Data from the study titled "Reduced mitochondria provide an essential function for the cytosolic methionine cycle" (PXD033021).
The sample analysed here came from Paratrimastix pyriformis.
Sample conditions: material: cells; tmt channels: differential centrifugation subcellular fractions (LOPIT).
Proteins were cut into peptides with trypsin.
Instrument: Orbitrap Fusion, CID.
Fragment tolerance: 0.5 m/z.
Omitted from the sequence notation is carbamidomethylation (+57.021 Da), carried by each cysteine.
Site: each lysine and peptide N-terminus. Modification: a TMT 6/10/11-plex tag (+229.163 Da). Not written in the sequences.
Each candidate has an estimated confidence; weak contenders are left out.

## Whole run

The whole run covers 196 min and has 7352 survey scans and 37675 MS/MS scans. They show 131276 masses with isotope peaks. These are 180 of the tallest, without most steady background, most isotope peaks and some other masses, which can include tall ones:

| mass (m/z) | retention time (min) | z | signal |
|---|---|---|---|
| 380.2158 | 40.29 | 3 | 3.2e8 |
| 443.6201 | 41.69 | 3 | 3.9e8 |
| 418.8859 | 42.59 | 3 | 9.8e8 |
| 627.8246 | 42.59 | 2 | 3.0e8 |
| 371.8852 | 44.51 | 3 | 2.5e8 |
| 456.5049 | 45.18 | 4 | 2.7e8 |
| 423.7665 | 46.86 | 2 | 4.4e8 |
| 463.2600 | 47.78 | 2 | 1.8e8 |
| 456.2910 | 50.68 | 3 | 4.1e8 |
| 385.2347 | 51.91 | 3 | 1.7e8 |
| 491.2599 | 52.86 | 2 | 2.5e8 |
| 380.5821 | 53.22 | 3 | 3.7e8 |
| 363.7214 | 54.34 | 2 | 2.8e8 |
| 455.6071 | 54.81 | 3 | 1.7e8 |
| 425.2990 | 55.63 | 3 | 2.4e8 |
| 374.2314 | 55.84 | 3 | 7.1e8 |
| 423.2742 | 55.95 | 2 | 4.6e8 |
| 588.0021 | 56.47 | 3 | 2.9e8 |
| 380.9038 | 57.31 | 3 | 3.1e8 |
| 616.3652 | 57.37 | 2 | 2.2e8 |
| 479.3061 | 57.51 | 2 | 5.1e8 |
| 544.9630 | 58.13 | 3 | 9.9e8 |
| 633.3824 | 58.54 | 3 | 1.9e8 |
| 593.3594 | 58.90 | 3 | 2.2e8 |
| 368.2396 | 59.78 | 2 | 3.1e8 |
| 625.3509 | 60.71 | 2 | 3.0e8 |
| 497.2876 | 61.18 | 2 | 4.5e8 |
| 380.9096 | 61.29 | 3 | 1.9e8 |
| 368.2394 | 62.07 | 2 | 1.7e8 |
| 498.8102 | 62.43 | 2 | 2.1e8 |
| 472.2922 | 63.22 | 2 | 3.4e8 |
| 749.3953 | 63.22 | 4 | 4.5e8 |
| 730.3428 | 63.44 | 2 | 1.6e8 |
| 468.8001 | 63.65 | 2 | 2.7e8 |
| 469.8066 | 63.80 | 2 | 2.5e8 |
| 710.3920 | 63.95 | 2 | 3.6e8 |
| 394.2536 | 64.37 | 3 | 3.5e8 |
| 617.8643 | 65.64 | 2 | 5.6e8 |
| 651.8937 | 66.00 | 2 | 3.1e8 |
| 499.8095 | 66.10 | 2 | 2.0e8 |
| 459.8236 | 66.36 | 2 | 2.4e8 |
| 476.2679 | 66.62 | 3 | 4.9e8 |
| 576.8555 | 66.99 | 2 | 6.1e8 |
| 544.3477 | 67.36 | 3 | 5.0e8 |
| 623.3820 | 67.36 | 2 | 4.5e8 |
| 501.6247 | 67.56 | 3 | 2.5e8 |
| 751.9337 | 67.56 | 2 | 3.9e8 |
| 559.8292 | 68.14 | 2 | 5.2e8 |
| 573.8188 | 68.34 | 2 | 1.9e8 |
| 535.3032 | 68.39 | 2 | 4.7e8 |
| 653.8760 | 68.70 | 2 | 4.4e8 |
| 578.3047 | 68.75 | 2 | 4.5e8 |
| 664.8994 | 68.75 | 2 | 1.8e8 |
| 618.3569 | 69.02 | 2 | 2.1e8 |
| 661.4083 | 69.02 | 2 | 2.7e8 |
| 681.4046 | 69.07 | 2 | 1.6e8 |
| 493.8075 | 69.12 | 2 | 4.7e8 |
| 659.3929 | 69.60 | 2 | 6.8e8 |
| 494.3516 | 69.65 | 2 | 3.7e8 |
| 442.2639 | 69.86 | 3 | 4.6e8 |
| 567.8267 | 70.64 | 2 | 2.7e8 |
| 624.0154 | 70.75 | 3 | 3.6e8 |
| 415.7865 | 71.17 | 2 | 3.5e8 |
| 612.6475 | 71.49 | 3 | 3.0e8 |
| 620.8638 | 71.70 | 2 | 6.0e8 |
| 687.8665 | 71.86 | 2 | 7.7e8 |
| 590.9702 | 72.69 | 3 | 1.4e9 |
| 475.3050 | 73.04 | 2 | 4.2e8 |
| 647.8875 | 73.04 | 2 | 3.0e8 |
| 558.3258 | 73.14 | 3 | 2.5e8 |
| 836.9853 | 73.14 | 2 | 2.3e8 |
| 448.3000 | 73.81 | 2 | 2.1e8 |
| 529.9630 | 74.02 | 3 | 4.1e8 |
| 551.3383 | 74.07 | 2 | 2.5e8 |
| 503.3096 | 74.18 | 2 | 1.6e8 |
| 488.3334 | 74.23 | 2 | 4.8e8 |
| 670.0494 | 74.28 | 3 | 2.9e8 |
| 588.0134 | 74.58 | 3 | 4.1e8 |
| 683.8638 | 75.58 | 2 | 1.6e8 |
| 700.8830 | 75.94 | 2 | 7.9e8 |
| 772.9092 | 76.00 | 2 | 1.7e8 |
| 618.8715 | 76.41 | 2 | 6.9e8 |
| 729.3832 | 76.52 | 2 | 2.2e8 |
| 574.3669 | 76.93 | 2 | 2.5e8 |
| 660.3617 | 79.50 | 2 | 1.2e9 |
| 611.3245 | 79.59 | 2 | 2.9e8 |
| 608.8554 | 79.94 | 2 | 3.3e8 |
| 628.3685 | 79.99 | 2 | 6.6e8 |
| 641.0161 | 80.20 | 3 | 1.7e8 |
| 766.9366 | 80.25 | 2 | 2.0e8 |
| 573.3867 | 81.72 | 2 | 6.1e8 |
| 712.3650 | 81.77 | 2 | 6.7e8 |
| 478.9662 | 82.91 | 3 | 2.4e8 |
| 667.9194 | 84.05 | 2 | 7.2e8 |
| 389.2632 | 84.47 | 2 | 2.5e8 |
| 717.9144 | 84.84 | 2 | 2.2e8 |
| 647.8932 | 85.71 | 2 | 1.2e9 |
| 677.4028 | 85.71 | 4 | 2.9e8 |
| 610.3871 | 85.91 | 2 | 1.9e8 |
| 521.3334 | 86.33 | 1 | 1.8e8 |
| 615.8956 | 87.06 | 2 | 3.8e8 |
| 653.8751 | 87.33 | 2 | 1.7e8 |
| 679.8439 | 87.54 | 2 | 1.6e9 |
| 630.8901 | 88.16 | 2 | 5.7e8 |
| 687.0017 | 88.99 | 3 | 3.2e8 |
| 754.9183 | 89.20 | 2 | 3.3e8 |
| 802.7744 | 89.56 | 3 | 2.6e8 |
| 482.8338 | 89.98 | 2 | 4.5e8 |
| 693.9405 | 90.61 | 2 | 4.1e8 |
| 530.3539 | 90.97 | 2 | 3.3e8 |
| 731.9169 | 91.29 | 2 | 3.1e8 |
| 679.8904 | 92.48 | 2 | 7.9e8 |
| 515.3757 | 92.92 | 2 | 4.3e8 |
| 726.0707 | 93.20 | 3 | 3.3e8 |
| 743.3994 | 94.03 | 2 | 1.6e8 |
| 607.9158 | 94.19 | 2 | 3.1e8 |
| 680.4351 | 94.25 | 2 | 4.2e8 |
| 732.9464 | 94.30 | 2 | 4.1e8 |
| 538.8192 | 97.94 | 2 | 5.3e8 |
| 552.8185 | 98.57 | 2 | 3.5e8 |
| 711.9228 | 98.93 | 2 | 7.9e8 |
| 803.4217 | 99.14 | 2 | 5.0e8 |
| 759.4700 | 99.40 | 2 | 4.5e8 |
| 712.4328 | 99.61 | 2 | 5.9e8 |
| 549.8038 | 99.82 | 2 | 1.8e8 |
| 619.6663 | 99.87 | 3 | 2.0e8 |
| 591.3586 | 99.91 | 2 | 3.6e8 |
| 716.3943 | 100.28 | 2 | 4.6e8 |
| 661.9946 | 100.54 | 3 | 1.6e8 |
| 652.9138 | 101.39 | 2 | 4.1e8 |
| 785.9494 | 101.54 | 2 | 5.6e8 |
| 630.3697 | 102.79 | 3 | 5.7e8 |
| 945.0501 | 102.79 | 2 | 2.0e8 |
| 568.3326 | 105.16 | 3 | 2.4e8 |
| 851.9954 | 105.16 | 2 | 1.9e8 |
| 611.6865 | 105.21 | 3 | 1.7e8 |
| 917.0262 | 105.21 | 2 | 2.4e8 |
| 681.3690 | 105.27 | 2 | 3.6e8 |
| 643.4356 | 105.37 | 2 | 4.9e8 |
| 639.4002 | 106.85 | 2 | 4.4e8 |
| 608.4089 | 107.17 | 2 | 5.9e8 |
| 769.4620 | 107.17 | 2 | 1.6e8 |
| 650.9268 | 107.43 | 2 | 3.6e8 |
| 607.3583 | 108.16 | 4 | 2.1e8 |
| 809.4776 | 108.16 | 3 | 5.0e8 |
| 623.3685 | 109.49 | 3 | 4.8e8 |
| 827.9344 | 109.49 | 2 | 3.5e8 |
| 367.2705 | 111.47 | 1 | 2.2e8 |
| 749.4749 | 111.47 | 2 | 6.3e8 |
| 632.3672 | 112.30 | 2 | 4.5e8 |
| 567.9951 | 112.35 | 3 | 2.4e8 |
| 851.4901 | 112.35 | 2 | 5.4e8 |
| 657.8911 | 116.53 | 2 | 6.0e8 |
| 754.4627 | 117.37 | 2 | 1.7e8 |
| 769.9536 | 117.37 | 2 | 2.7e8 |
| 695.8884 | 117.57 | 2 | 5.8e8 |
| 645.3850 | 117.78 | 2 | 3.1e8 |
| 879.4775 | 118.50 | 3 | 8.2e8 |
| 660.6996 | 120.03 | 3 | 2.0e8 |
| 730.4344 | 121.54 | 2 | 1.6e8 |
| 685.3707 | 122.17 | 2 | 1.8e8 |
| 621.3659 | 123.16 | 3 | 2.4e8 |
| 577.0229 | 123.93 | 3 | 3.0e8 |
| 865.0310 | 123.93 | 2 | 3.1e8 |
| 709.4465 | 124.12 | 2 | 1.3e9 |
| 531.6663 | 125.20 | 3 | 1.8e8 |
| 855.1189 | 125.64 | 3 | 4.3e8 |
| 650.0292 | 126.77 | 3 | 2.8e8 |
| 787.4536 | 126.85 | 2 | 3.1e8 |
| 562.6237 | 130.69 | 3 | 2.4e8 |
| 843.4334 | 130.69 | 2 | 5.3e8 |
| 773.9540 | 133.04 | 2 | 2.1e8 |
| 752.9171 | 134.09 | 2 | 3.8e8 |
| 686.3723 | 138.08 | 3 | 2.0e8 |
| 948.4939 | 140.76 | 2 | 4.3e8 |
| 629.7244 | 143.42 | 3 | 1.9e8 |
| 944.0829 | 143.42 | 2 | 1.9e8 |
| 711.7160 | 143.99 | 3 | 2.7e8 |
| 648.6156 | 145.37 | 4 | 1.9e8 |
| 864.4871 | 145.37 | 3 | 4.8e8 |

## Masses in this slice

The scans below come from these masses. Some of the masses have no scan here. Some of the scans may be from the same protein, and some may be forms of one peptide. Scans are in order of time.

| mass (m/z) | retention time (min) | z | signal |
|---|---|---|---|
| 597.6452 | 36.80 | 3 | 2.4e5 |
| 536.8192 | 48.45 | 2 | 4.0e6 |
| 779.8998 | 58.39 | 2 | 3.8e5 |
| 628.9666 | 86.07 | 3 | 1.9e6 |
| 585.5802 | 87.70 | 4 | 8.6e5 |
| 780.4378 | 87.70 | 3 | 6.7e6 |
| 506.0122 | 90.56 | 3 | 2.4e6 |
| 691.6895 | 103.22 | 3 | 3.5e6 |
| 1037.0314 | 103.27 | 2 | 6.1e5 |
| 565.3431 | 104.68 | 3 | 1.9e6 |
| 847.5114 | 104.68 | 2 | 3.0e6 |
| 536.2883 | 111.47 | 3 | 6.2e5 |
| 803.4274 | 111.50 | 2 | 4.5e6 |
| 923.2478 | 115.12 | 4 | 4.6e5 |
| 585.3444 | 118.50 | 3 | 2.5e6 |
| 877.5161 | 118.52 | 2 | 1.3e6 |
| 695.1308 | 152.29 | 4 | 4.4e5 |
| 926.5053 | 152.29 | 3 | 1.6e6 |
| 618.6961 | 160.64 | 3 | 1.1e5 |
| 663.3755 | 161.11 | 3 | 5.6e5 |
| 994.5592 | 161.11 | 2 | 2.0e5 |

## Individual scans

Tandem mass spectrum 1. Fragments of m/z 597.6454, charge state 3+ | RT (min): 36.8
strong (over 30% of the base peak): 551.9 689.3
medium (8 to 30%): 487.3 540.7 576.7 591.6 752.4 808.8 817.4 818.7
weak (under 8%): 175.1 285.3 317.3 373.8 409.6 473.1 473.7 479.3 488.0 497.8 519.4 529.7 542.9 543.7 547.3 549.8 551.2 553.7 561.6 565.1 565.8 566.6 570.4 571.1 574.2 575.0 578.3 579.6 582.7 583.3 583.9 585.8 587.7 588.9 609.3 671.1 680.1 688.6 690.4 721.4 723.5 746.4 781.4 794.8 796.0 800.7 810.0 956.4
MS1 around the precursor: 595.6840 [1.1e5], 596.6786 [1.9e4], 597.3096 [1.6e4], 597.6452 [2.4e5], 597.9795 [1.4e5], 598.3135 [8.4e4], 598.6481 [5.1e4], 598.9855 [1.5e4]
Match: SQEDGARPTTSSGLR
Match confidence: 99%
Not ruled out: -
Source protein: Uncharacterized protein (PAPYR_4186, A0ABQ8UKP8)
Peak identities:
551.9 y11++
689.3 b4
818.7 y8
817.4 b6
487.3 b7++
752.4 b13++
808.8 b14++
574.2 b3
609.3 y12++
690.4 b4 iso1
519.4 y5

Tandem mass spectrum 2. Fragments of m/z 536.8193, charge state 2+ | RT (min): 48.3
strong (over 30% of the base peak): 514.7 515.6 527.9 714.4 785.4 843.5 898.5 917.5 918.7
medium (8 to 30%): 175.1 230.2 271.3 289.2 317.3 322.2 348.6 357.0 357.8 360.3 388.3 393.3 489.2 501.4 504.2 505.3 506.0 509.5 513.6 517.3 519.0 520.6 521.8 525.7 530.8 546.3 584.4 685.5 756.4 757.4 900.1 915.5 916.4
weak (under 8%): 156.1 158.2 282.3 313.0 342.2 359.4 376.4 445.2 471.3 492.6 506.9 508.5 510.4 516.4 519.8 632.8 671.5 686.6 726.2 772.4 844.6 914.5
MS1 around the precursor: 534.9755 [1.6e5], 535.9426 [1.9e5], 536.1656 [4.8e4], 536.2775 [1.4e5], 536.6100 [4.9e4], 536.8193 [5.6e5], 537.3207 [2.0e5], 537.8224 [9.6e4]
Match: ATSPGAALR
Match confidence: 90%
Not ruled out: -
Source protein: tRNA-splicing endonuclease positive effector (PAPYR_10549, A0ABQ8U5S2)
Peak identities:
527.9 prec-H2O++
785.4 b7
898.5 b8
714.4 b6
175.1 y1
489.2 b3
584.4 y6
342.2 y3-NH3
359.4 y3
772.4 y8
671.5 y7
471.3 b3-H2O

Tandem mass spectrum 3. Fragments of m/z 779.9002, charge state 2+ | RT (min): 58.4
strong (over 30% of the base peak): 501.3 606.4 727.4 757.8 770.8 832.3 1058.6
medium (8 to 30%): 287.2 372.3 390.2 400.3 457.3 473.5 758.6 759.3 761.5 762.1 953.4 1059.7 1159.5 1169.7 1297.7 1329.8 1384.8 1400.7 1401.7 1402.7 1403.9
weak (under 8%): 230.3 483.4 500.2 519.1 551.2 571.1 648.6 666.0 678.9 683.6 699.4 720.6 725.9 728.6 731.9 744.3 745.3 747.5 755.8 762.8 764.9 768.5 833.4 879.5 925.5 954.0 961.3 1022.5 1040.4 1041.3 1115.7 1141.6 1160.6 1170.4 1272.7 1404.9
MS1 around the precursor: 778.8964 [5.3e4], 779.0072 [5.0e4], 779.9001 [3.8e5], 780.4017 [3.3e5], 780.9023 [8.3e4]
Match: GLTPEPESEGASR
Match confidence: 99%
Not ruled out: -
Source protein: BTB domain-containing protein (PAPYR_1720, A0ABQ8UTG3)
Peak identities:
1058.6 y10
832.3 y8
727.4 b5
501.3 b3
770.8 prec-H2O++
606.4 y6
400.3 b2
953.4 b7
390.2 y4
1169.7 b9
1159.5 y11
372.3 a2
287.2 b1
1059.7 y10 iso1
473.5 a3
1297.7 b11
1384.8 b12
699.4 a5
1272.7 y12
833.4 y8 iso1
925.5 a7
1022.5 b8-H2O
483.4 b3-H2O
961.3 y9
1160.6 y11 iso1
519.1 y5

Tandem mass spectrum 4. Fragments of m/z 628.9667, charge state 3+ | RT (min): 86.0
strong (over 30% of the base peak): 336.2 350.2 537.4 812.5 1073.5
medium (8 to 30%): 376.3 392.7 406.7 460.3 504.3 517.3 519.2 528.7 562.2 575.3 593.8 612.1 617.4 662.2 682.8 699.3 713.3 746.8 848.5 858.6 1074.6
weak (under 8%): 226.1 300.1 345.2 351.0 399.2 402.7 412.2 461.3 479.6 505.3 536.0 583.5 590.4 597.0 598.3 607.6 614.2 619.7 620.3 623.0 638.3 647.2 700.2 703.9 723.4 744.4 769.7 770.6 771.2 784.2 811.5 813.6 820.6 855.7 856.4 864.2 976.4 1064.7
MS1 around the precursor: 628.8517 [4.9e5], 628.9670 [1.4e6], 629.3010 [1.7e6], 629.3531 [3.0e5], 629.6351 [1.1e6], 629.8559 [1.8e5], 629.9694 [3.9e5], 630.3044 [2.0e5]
Match: DCGHLPQWSDLGDR
Match confidence: 99%
Not ruled out: -
Source protein: Autophagy-related protein 27 (PAPYR_4446, A0ABQ8UKF0)
Peak identities:
537.4 y9++
812.5 b5
350.2 b4++
1073.5 y9
699.3 b4
460.3 y4
848.5 y7
406.7 b5++
713.3 b10++
593.8 y10++
519.2 b7++
662.2 y6 or y11++
1074.6 y9 iso1
528.7 y9-NH3++ or y9-H2O++
575.3 y5
562.2 b3
813.6 b5 iso1
976.4 y8
345.2 b1
700.2 b4 iso1
461.3 y4 iso1

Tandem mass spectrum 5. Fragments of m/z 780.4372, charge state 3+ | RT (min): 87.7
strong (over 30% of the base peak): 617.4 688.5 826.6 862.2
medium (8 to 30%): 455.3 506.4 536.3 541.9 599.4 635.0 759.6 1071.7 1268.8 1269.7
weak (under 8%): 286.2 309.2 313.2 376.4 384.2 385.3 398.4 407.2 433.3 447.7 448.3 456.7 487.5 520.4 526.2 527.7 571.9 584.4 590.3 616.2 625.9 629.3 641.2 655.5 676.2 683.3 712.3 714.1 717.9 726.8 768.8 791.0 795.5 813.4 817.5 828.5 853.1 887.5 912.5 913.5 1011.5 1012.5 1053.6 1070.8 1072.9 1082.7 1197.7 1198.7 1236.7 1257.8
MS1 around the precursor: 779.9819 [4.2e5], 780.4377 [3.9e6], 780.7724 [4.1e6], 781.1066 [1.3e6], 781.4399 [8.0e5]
Match: GVTPAGTVVADAPSQAAPSGK
Match confidence: 99%
Not ruled out: -
Source protein: Uncharacterized protein (PAPYR_7973, A0ABQ8UBK2)
Peak identities:
826.6 b16++
617.4 y4
862.2 b17++
688.5 y5
1268.8 b12
536.3 y9++
1071.7 y9
506.4 b9++
635.0 b12++
759.6 y6
541.9 b10++
1269.7 b12 iso1
599.4 b11++ or y4-H2O
817.5 b16-H2O++
1197.7 b11
487.5 b3
912.5 b8
853.1 b17-H2O++
1011.5 b9
1082.7 b10
571.9 y10++
1072.9 y9 iso1
887.5 y7
791.0 b15++
433.3 y2
655.5 b5
1257.8 y11
795.5 b7-H2O
1012.5 b9 iso1
1198.7 b11 iso1
913.5 b8 iso1

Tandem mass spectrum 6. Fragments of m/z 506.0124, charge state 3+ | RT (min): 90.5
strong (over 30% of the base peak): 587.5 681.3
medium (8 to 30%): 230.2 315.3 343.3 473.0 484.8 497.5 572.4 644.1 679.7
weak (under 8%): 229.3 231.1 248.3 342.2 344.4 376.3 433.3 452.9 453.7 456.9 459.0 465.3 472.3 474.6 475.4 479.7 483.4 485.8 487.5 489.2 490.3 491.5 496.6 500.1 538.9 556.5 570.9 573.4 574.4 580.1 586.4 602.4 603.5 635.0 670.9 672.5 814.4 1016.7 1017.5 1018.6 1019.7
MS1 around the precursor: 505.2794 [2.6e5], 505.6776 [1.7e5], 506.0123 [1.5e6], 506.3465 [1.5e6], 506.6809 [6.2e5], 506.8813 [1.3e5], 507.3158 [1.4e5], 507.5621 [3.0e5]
Match: LPFKPVK
Match confidence: 95%
Not ruled out: -
Source protein: ISWI chromatin-remodeling complex ATPase CHR17 (PAPYR_5612, A0ABQ8UHC0)
Peak identities:
587.5 b3 or y6++
343.3 b1
473.0 b4++
572.4 y3
315.3 a1
570.9 b6++
376.3 y1
500.1 prec-H2O+++
573.4 y3 iso1
465.3 y4++
538.9 y5++

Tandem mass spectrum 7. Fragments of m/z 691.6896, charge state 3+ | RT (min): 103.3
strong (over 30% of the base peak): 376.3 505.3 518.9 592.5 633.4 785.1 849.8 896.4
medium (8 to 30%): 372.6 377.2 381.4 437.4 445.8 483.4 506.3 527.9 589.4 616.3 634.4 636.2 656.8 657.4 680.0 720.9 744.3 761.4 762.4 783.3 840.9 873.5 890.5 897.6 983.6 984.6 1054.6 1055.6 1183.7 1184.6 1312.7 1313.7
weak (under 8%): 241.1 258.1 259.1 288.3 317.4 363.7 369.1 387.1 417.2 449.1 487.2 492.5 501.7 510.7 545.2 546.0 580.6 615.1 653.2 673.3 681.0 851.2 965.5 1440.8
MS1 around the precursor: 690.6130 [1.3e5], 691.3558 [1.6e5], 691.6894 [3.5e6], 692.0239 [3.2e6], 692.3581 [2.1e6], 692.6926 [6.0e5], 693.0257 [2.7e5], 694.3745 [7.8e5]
Match: YQDFLSAEEQQEK
Match confidence: 99%
Not ruled out: -
Source protein: ISWI chromatin-remodeling complex ATPase CHR17 (PAPYR_5612, A0ABQ8UHC0)
Peak identities:
849.8 b12++
505.3 y2
785.1 b11++
376.3 y1
633.4 y3
592.5 b8++
518.9 b7-H2O++
896.4 b5
506.3 y2 iso1
656.8 b9++
1054.6 b7
1183.7 b8
761.4 y4
983.6 b6
1184.6 b8 iso1
984.6 b6 iso1
483.4 b6-H2O++
377.2 y1 iso1
634.4 y3 iso1
783.3 b4
890.5 y5
1312.7 b9
527.9 b7++
589.4 y8++
445.8 y5++
616.3 y3-NH3
381.4 y4++
762.4 y4 iso1
720.9 b10++
636.2 b3
873.5 y5-NH3
492.5 b6++
317.4 y3++
1440.8 b10
510.7 y6++
965.5 b6-H2O
487.2 y2-H2O

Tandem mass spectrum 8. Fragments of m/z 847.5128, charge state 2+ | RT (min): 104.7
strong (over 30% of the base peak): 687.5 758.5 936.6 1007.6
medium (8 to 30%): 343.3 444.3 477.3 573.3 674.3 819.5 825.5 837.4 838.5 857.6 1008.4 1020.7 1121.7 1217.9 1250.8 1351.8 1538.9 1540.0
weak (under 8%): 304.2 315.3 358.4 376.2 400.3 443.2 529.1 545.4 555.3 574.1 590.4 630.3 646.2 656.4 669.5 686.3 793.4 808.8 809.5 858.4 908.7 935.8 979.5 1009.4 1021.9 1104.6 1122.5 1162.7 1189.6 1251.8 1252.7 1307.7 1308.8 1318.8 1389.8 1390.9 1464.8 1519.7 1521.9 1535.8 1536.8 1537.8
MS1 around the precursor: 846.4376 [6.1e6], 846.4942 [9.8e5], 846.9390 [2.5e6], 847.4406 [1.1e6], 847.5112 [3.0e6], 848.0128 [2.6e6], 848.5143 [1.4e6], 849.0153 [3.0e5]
Match: LTETYVAPITK
Match confidence: 99%
Not ruled out: -
Source protein: Uncharacterized protein (PAPYR_7973, A0ABQ8UBK2)
Peak identities:
687.5 y4
1007.6 b7
758.5 y5
936.6 b6
838.5 prec-H2O++
837.4 b5
674.3 b4
1351.8 y10
573.3 b3
1121.7 y8
857.6 y6
477.3 y2
1020.7 y7
1217.9 b9
1250.8 y9
343.3 b1
1008.4 b7 iso1
444.3 b2
819.5 b5-H2O
376.2 y1
809.5 a5
1318.8 b10
315.3 a1
545.4 a3
656.4 b4-H2O
1251.8 y9 iso1
555.3 b3-H2O
590.4 y3
669.5 y4-H2O
358.4 y1-H2O
574.1 b3 iso1
1104.6 b8
858.4 y6 iso1

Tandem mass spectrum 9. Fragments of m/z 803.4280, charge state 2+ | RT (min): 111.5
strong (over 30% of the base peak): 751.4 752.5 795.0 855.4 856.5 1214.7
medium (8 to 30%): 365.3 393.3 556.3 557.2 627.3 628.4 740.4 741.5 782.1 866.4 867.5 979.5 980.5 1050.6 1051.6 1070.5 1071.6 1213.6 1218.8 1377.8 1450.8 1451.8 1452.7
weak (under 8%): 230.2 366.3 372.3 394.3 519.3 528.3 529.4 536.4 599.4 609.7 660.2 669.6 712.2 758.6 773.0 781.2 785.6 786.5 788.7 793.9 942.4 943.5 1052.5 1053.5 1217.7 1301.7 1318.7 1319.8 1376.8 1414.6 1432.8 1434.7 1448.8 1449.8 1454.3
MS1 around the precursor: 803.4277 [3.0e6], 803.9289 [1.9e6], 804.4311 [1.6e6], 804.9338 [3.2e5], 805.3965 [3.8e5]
Match: YYAIDSQFTLR
Match confidence: 99%
Not ruled out: -
Source protein: Uncharacterized protein (PAPYR_7973, A0ABQ8UBK2)
Peak identities:
751.4 y6
855.4 b5
393.3 b1
627.3 b3
556.3 b2
740.4 b4
866.4 y7
1213.6 y10
1050.6 y9
365.3 a1
1070.5 b7
979.5 y8
394.3 b1 iso1
1301.7 b9-NH3
528.3 a2
1414.6 b10-NH3
942.4 b6
599.4 a3
1053.5 b7-NH3
536.4 y4
1217.7 b8
1318.7 b9
519.3 y4-NH3
372.3 y3-NH3

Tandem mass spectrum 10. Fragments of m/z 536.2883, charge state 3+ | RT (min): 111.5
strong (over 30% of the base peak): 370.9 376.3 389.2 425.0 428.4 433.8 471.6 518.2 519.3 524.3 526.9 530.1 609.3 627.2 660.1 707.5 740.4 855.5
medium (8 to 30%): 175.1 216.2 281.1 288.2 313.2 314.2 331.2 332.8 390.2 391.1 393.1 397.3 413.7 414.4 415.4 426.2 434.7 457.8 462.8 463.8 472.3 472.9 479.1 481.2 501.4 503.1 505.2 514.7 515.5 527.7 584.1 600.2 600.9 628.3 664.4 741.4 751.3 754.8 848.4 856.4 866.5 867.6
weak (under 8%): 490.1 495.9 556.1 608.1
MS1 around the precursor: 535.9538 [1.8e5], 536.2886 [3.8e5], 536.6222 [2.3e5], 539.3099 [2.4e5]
Match: YYAIDSQFTLR via the M+1 peak
Match confidence: 99%
Not ruled out: -
Source protein: Uncharacterized protein (PAPYR_7973, A0ABQ8UBK2)
Peak identities:
627.2 b3
530.1 prec-H2O+++
389.2 y3
740.4 b4
471.6 b6++
526.9 b7-H2O++
609.3 b8++ or b3-H2O
660.1 b9++
855.5 b5
376.3 y6++
433.8 y7++
707.5 b10-H2O++
428.4 b5++
866.5 y7
664.4 y5
628.3 b3 iso1
288.2 y2
741.4 b4 iso1
856.4 b5 iso1
867.6 y7 iso1
175.1 y1
332.8 y5++
390.2 y3 iso1
462.8 b6-H2O++
393.1 b1
490.1 y8++
556.1 b2

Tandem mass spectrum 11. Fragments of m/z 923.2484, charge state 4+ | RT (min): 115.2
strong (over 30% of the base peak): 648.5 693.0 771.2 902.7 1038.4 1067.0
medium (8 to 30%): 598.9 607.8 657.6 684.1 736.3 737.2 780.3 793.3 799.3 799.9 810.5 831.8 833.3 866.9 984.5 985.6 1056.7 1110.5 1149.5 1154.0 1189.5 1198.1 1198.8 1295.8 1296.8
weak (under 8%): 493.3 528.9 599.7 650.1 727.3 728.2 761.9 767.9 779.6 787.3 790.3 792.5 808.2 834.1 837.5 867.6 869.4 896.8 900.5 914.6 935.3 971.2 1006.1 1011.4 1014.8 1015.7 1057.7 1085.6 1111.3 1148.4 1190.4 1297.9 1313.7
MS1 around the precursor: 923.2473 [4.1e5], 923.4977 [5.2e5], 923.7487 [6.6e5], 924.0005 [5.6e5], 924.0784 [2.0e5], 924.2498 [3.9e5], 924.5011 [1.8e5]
Match: QPLTSSAAAGTVASSGPSSAAPAVVPLTPAAQAQAATR
Match confidence: 90%
Not ruled out: -
Source protein: tRNA threonylcarbamoyladenosine dehydratase 2 (PAPYR_2834, A0ABQ8UP67)
Peak identities:
648.5 y13++
1067.0 y23++
1038.4 y22++
902.7 y19++
693.0 b13++
1295.8 y13
984.5 y10
657.6 b12++
1110.5 y24++
1189.5 y26++ or b25-H2O++
1154.0 y25++
831.8 y17++
1296.8 y13 iso1
1198.8 y12
1198.1 b25++
1056.7 b9
1057.7 b9 iso1
914.6 b7
1085.6 y11
1313.7 b12
869.4 y9-H2O

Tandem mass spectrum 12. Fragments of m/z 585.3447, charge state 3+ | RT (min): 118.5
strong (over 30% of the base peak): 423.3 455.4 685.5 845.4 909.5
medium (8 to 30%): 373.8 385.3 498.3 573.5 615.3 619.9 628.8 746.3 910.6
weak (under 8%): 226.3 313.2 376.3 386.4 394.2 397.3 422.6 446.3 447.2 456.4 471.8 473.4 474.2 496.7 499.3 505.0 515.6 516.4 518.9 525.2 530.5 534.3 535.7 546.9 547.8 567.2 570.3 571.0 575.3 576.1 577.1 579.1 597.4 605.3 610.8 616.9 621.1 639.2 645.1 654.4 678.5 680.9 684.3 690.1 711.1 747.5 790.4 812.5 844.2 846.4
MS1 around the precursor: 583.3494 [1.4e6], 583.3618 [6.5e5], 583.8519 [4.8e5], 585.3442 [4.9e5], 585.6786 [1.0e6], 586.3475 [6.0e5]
Match: AASGVMVPQSVLPLR
Match confidence: 99%
Not ruled out: -
Source protein: Uncharacterized protein (PAPYR_7973, A0ABQ8UBK2)
Peak identities:
455.4 y8++
845.4 b7
685.5 b12++
909.5 y8
423.3 b7++
619.9 y11++ or b11-H2O++
385.3 y3
746.3 b6
498.3 y4
628.8 b11++
373.8 b6++
910.6 y8 iso1
615.3 b5
684.3 y6
505.0 y9++
610.8 y11-H2O++
846.4 b7 iso1
597.4 y5
499.3 y4 iso1
386.4 y3 iso1
812.5 y7
471.8 b8++

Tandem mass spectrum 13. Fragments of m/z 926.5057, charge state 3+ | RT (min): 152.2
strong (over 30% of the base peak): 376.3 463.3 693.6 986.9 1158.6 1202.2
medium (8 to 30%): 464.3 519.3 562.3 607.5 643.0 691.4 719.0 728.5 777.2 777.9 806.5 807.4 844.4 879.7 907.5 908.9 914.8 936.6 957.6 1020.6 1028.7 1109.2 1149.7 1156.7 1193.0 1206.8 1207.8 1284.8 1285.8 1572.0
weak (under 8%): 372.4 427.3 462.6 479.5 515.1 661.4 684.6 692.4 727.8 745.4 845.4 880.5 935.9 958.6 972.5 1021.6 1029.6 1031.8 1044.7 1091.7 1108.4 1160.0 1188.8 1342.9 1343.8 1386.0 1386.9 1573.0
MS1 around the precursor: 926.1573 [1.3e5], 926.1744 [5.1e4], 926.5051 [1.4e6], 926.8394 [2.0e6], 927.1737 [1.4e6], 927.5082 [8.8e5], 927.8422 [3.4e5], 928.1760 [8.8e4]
Match: AAFPEVLAQGATSVDALTDEVSK
Match confidence: 99%
Not ruled out: -
Source protein: Uncharacterized protein (PAPYR_7973, A0ABQ8UBK2)
Peak identities:
1158.6 b21++
463.3 y2
986.9 b18++
693.6 b12++
376.3 y1
777.9 b14-H2O++ or b14-NH3++
907.5 y6
806.5 y5
607.5 b10++
643.0 b11++
1156.7 b9
844.4 b6 or b15++
879.7 b16++
1206.8 y9
519.3 b3
1028.7 b8
562.3 y3
957.6 b7
691.4 y4
1207.8 y9 iso1
1284.8 b11
1020.6 y7
464.3 y2 iso1
807.4 y5 iso1
1285.8 b11 iso1
1572.0 b14
1021.6 y7 iso1
1573.0 b14 iso1
1091.7 y8
372.4 b2
684.6 b12-H2O++
745.4 b5
1029.6 b8 iso1
692.4 y4 iso1

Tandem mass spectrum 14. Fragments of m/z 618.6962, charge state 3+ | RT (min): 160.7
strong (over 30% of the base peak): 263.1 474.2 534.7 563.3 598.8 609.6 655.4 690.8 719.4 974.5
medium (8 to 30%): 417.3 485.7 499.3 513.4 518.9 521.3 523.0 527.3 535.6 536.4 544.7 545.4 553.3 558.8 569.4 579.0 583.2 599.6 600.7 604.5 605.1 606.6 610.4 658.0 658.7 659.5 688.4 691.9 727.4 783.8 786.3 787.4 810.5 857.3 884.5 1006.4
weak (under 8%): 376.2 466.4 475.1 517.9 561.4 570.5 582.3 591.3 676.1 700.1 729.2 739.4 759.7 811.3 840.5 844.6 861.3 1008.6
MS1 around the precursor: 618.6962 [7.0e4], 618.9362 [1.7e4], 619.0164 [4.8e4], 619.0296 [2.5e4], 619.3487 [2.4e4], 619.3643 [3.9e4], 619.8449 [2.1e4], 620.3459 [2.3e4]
Match: ALLMPELAGALAGELR
Match confidence: 99%
Not ruled out: -
Source protein: BTB domain-containing protein (PAPYR_1720, A0ABQ8UTG3)
Peak identities:
474.2 y4
690.8 b12++
655.4 b11++
563.3 b9++
598.8 y12++ or b10++
534.7 b8++
719.4 b13++
499.3 a3 or b7++
545.4 y5
417.3 y3
783.8 b14++
786.3 y8
727.4 a5
485.7 y10++
527.3 b3
857.3 y9
884.5 b6
729.2 y7
475.1 y4 iso1

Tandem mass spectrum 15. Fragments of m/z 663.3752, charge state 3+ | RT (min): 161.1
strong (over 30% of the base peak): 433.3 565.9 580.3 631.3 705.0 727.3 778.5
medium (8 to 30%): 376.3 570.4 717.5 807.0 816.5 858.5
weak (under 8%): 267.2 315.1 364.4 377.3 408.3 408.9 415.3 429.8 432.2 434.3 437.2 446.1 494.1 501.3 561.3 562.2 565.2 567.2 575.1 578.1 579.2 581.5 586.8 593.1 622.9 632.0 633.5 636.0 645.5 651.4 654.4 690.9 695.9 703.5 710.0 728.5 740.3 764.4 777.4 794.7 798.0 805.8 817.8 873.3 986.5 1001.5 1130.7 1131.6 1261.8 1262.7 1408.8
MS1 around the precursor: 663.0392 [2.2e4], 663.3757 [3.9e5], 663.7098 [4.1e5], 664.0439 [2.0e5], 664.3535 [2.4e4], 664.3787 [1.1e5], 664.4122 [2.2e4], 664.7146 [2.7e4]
Match: NLLFVGQEMFFGK
Match confidence: 99%
Not ruled out: -
Source protein: tRNA threonylcarbamoyladenosine dehydratase 2 (PAPYR_2834, A0ABQ8UP67)
Peak identities:
433.3 y2
705.0 b10++
778.5 b11++
565.9 b8++
580.3 y3
631.3 b9++
727.3 y4
816.5 b5
807.0 b12++
376.3 y1
717.5 b4
858.5 y5
570.4 b3
1130.7 b8
434.3 y2 iso1
1261.8 b9
586.8 y8++
581.5 y3 iso1
429.8 y5++
1001.5 b7
377.3 y1 iso1
501.3 b7++
728.5 y4 iso1
1408.8 b10
415.3 y2-H2O
695.9 b10-H2O++
364.4 y4++
1262.7 b9 iso1
1131.6 b8 iso1

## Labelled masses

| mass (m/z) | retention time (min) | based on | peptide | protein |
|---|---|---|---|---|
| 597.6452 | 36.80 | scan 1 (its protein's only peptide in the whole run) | SQEDGARPTTSSGLR | Uncharacterized protein (A0ABQ8UKP8) (rests on one peptide) |
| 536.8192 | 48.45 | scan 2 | ATSPGAALR | tRNA-splicing endonuclease positive effector (A0ABQ8U5S2) |
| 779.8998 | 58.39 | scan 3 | GLTPEPESEGASR | BTB domain-containing protein (A0ABQ8UTG3) |
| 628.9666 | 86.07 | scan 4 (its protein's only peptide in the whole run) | DCGHLPQWSDLGDR | Autophagy-related protein 27 (A0ABQ8UKF0) (rests on one peptide) |
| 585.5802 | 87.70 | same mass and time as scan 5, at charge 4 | GVTPAGTVVADAPSQAAPSGK | Uncharacterized protein (A0ABQ8UBK2) |
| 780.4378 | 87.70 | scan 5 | GVTPAGTVVADAPSQAAPSGK | Uncharacterized protein (A0ABQ8UBK2) |
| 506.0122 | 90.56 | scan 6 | LPFKPVK | ISWI chromatin-remodeling complex ATPase CHR17 (A0ABQ8UHC0) |
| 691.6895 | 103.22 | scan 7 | YQDFLSAEEQQEK | ISWI chromatin-remodeling complex ATPase CHR17 (A0ABQ8UHC0) |
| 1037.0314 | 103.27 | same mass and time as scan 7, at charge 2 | YQDFLSAEEQQEK | ISWI chromatin-remodeling complex ATPase CHR17 (A0ABQ8UHC0) |
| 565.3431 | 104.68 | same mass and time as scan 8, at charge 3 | LTETYVAPITK | Uncharacterized protein (A0ABQ8UBK2) |
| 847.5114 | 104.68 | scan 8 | LTETYVAPITK | Uncharacterized protein (A0ABQ8UBK2) |
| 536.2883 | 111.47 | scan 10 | YYAIDSQFTLR via the M+1 peak | Uncharacterized protein (A0ABQ8UBK2) |
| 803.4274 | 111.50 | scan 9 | YYAIDSQFTLR | Uncharacterized protein (A0ABQ8UBK2) |
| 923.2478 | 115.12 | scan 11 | QPLTSSAAAGTVASSGPSSAAPAVVPLTPAAQAQAATR | tRNA threonylcarbamoyladenosine dehydratase 2 (A0ABQ8UP67) |
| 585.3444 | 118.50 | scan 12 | AASGVMVPQSVLPLR | Uncharacterized protein (A0ABQ8UBK2) |
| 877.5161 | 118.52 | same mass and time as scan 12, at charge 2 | AASGVMVPQSVLPLR | Uncharacterized protein (A0ABQ8UBK2) |
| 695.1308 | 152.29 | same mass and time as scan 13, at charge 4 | AAFPEVLAQGATSVDALTDEVSK | Uncharacterized protein (A0ABQ8UBK2) |
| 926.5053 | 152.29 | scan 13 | AAFPEVLAQGATSVDALTDEVSK | Uncharacterized protein (A0ABQ8UBK2) |
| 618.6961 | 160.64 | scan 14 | ALLMPELAGALAGELR | BTB domain-containing protein (A0ABQ8UTG3) |
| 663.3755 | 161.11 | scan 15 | NLLFVGQEMFFGK | tRNA threonylcarbamoyladenosine dehydratase 2 (A0ABQ8UP67) |
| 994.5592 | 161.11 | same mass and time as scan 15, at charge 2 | NLLFVGQEMFFGK | tRNA threonylcarbamoyladenosine dehydratase 2 (A0ABQ8UP67) |

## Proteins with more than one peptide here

- Scans 3 and 14: 2 peptides of BTB domain-containing protein (PAPYR_1720, A0ABQ8UTG3). These scans cover residues 236-248 and 369-384 of its 497 residues.
- Scans 5, 8, 9, 10, 12 and 13: 5 peptides of Uncharacterized protein (PAPYR_7973, A0ABQ8UBK2). These scans cover residues 78-88, 368-388, 459-484 and 530-552 of its 643 residues.
- Scans 6 and 7: 2 peptides of ISWI chromatin-remodeling complex ATPase CHR17 (PAPYR_5612, A0ABQ8UHC0). These scans cover residues 1035-1047 and 1319-1325 of its 1592 residues.
- Scans 11 and 15: 2 peptides of tRNA threonylcarbamoyladenosine dehydratase 2 (PAPYR_2834, A0ABQ8UP67). These scans cover residues 26-38 and 300-337 of its 550 residues.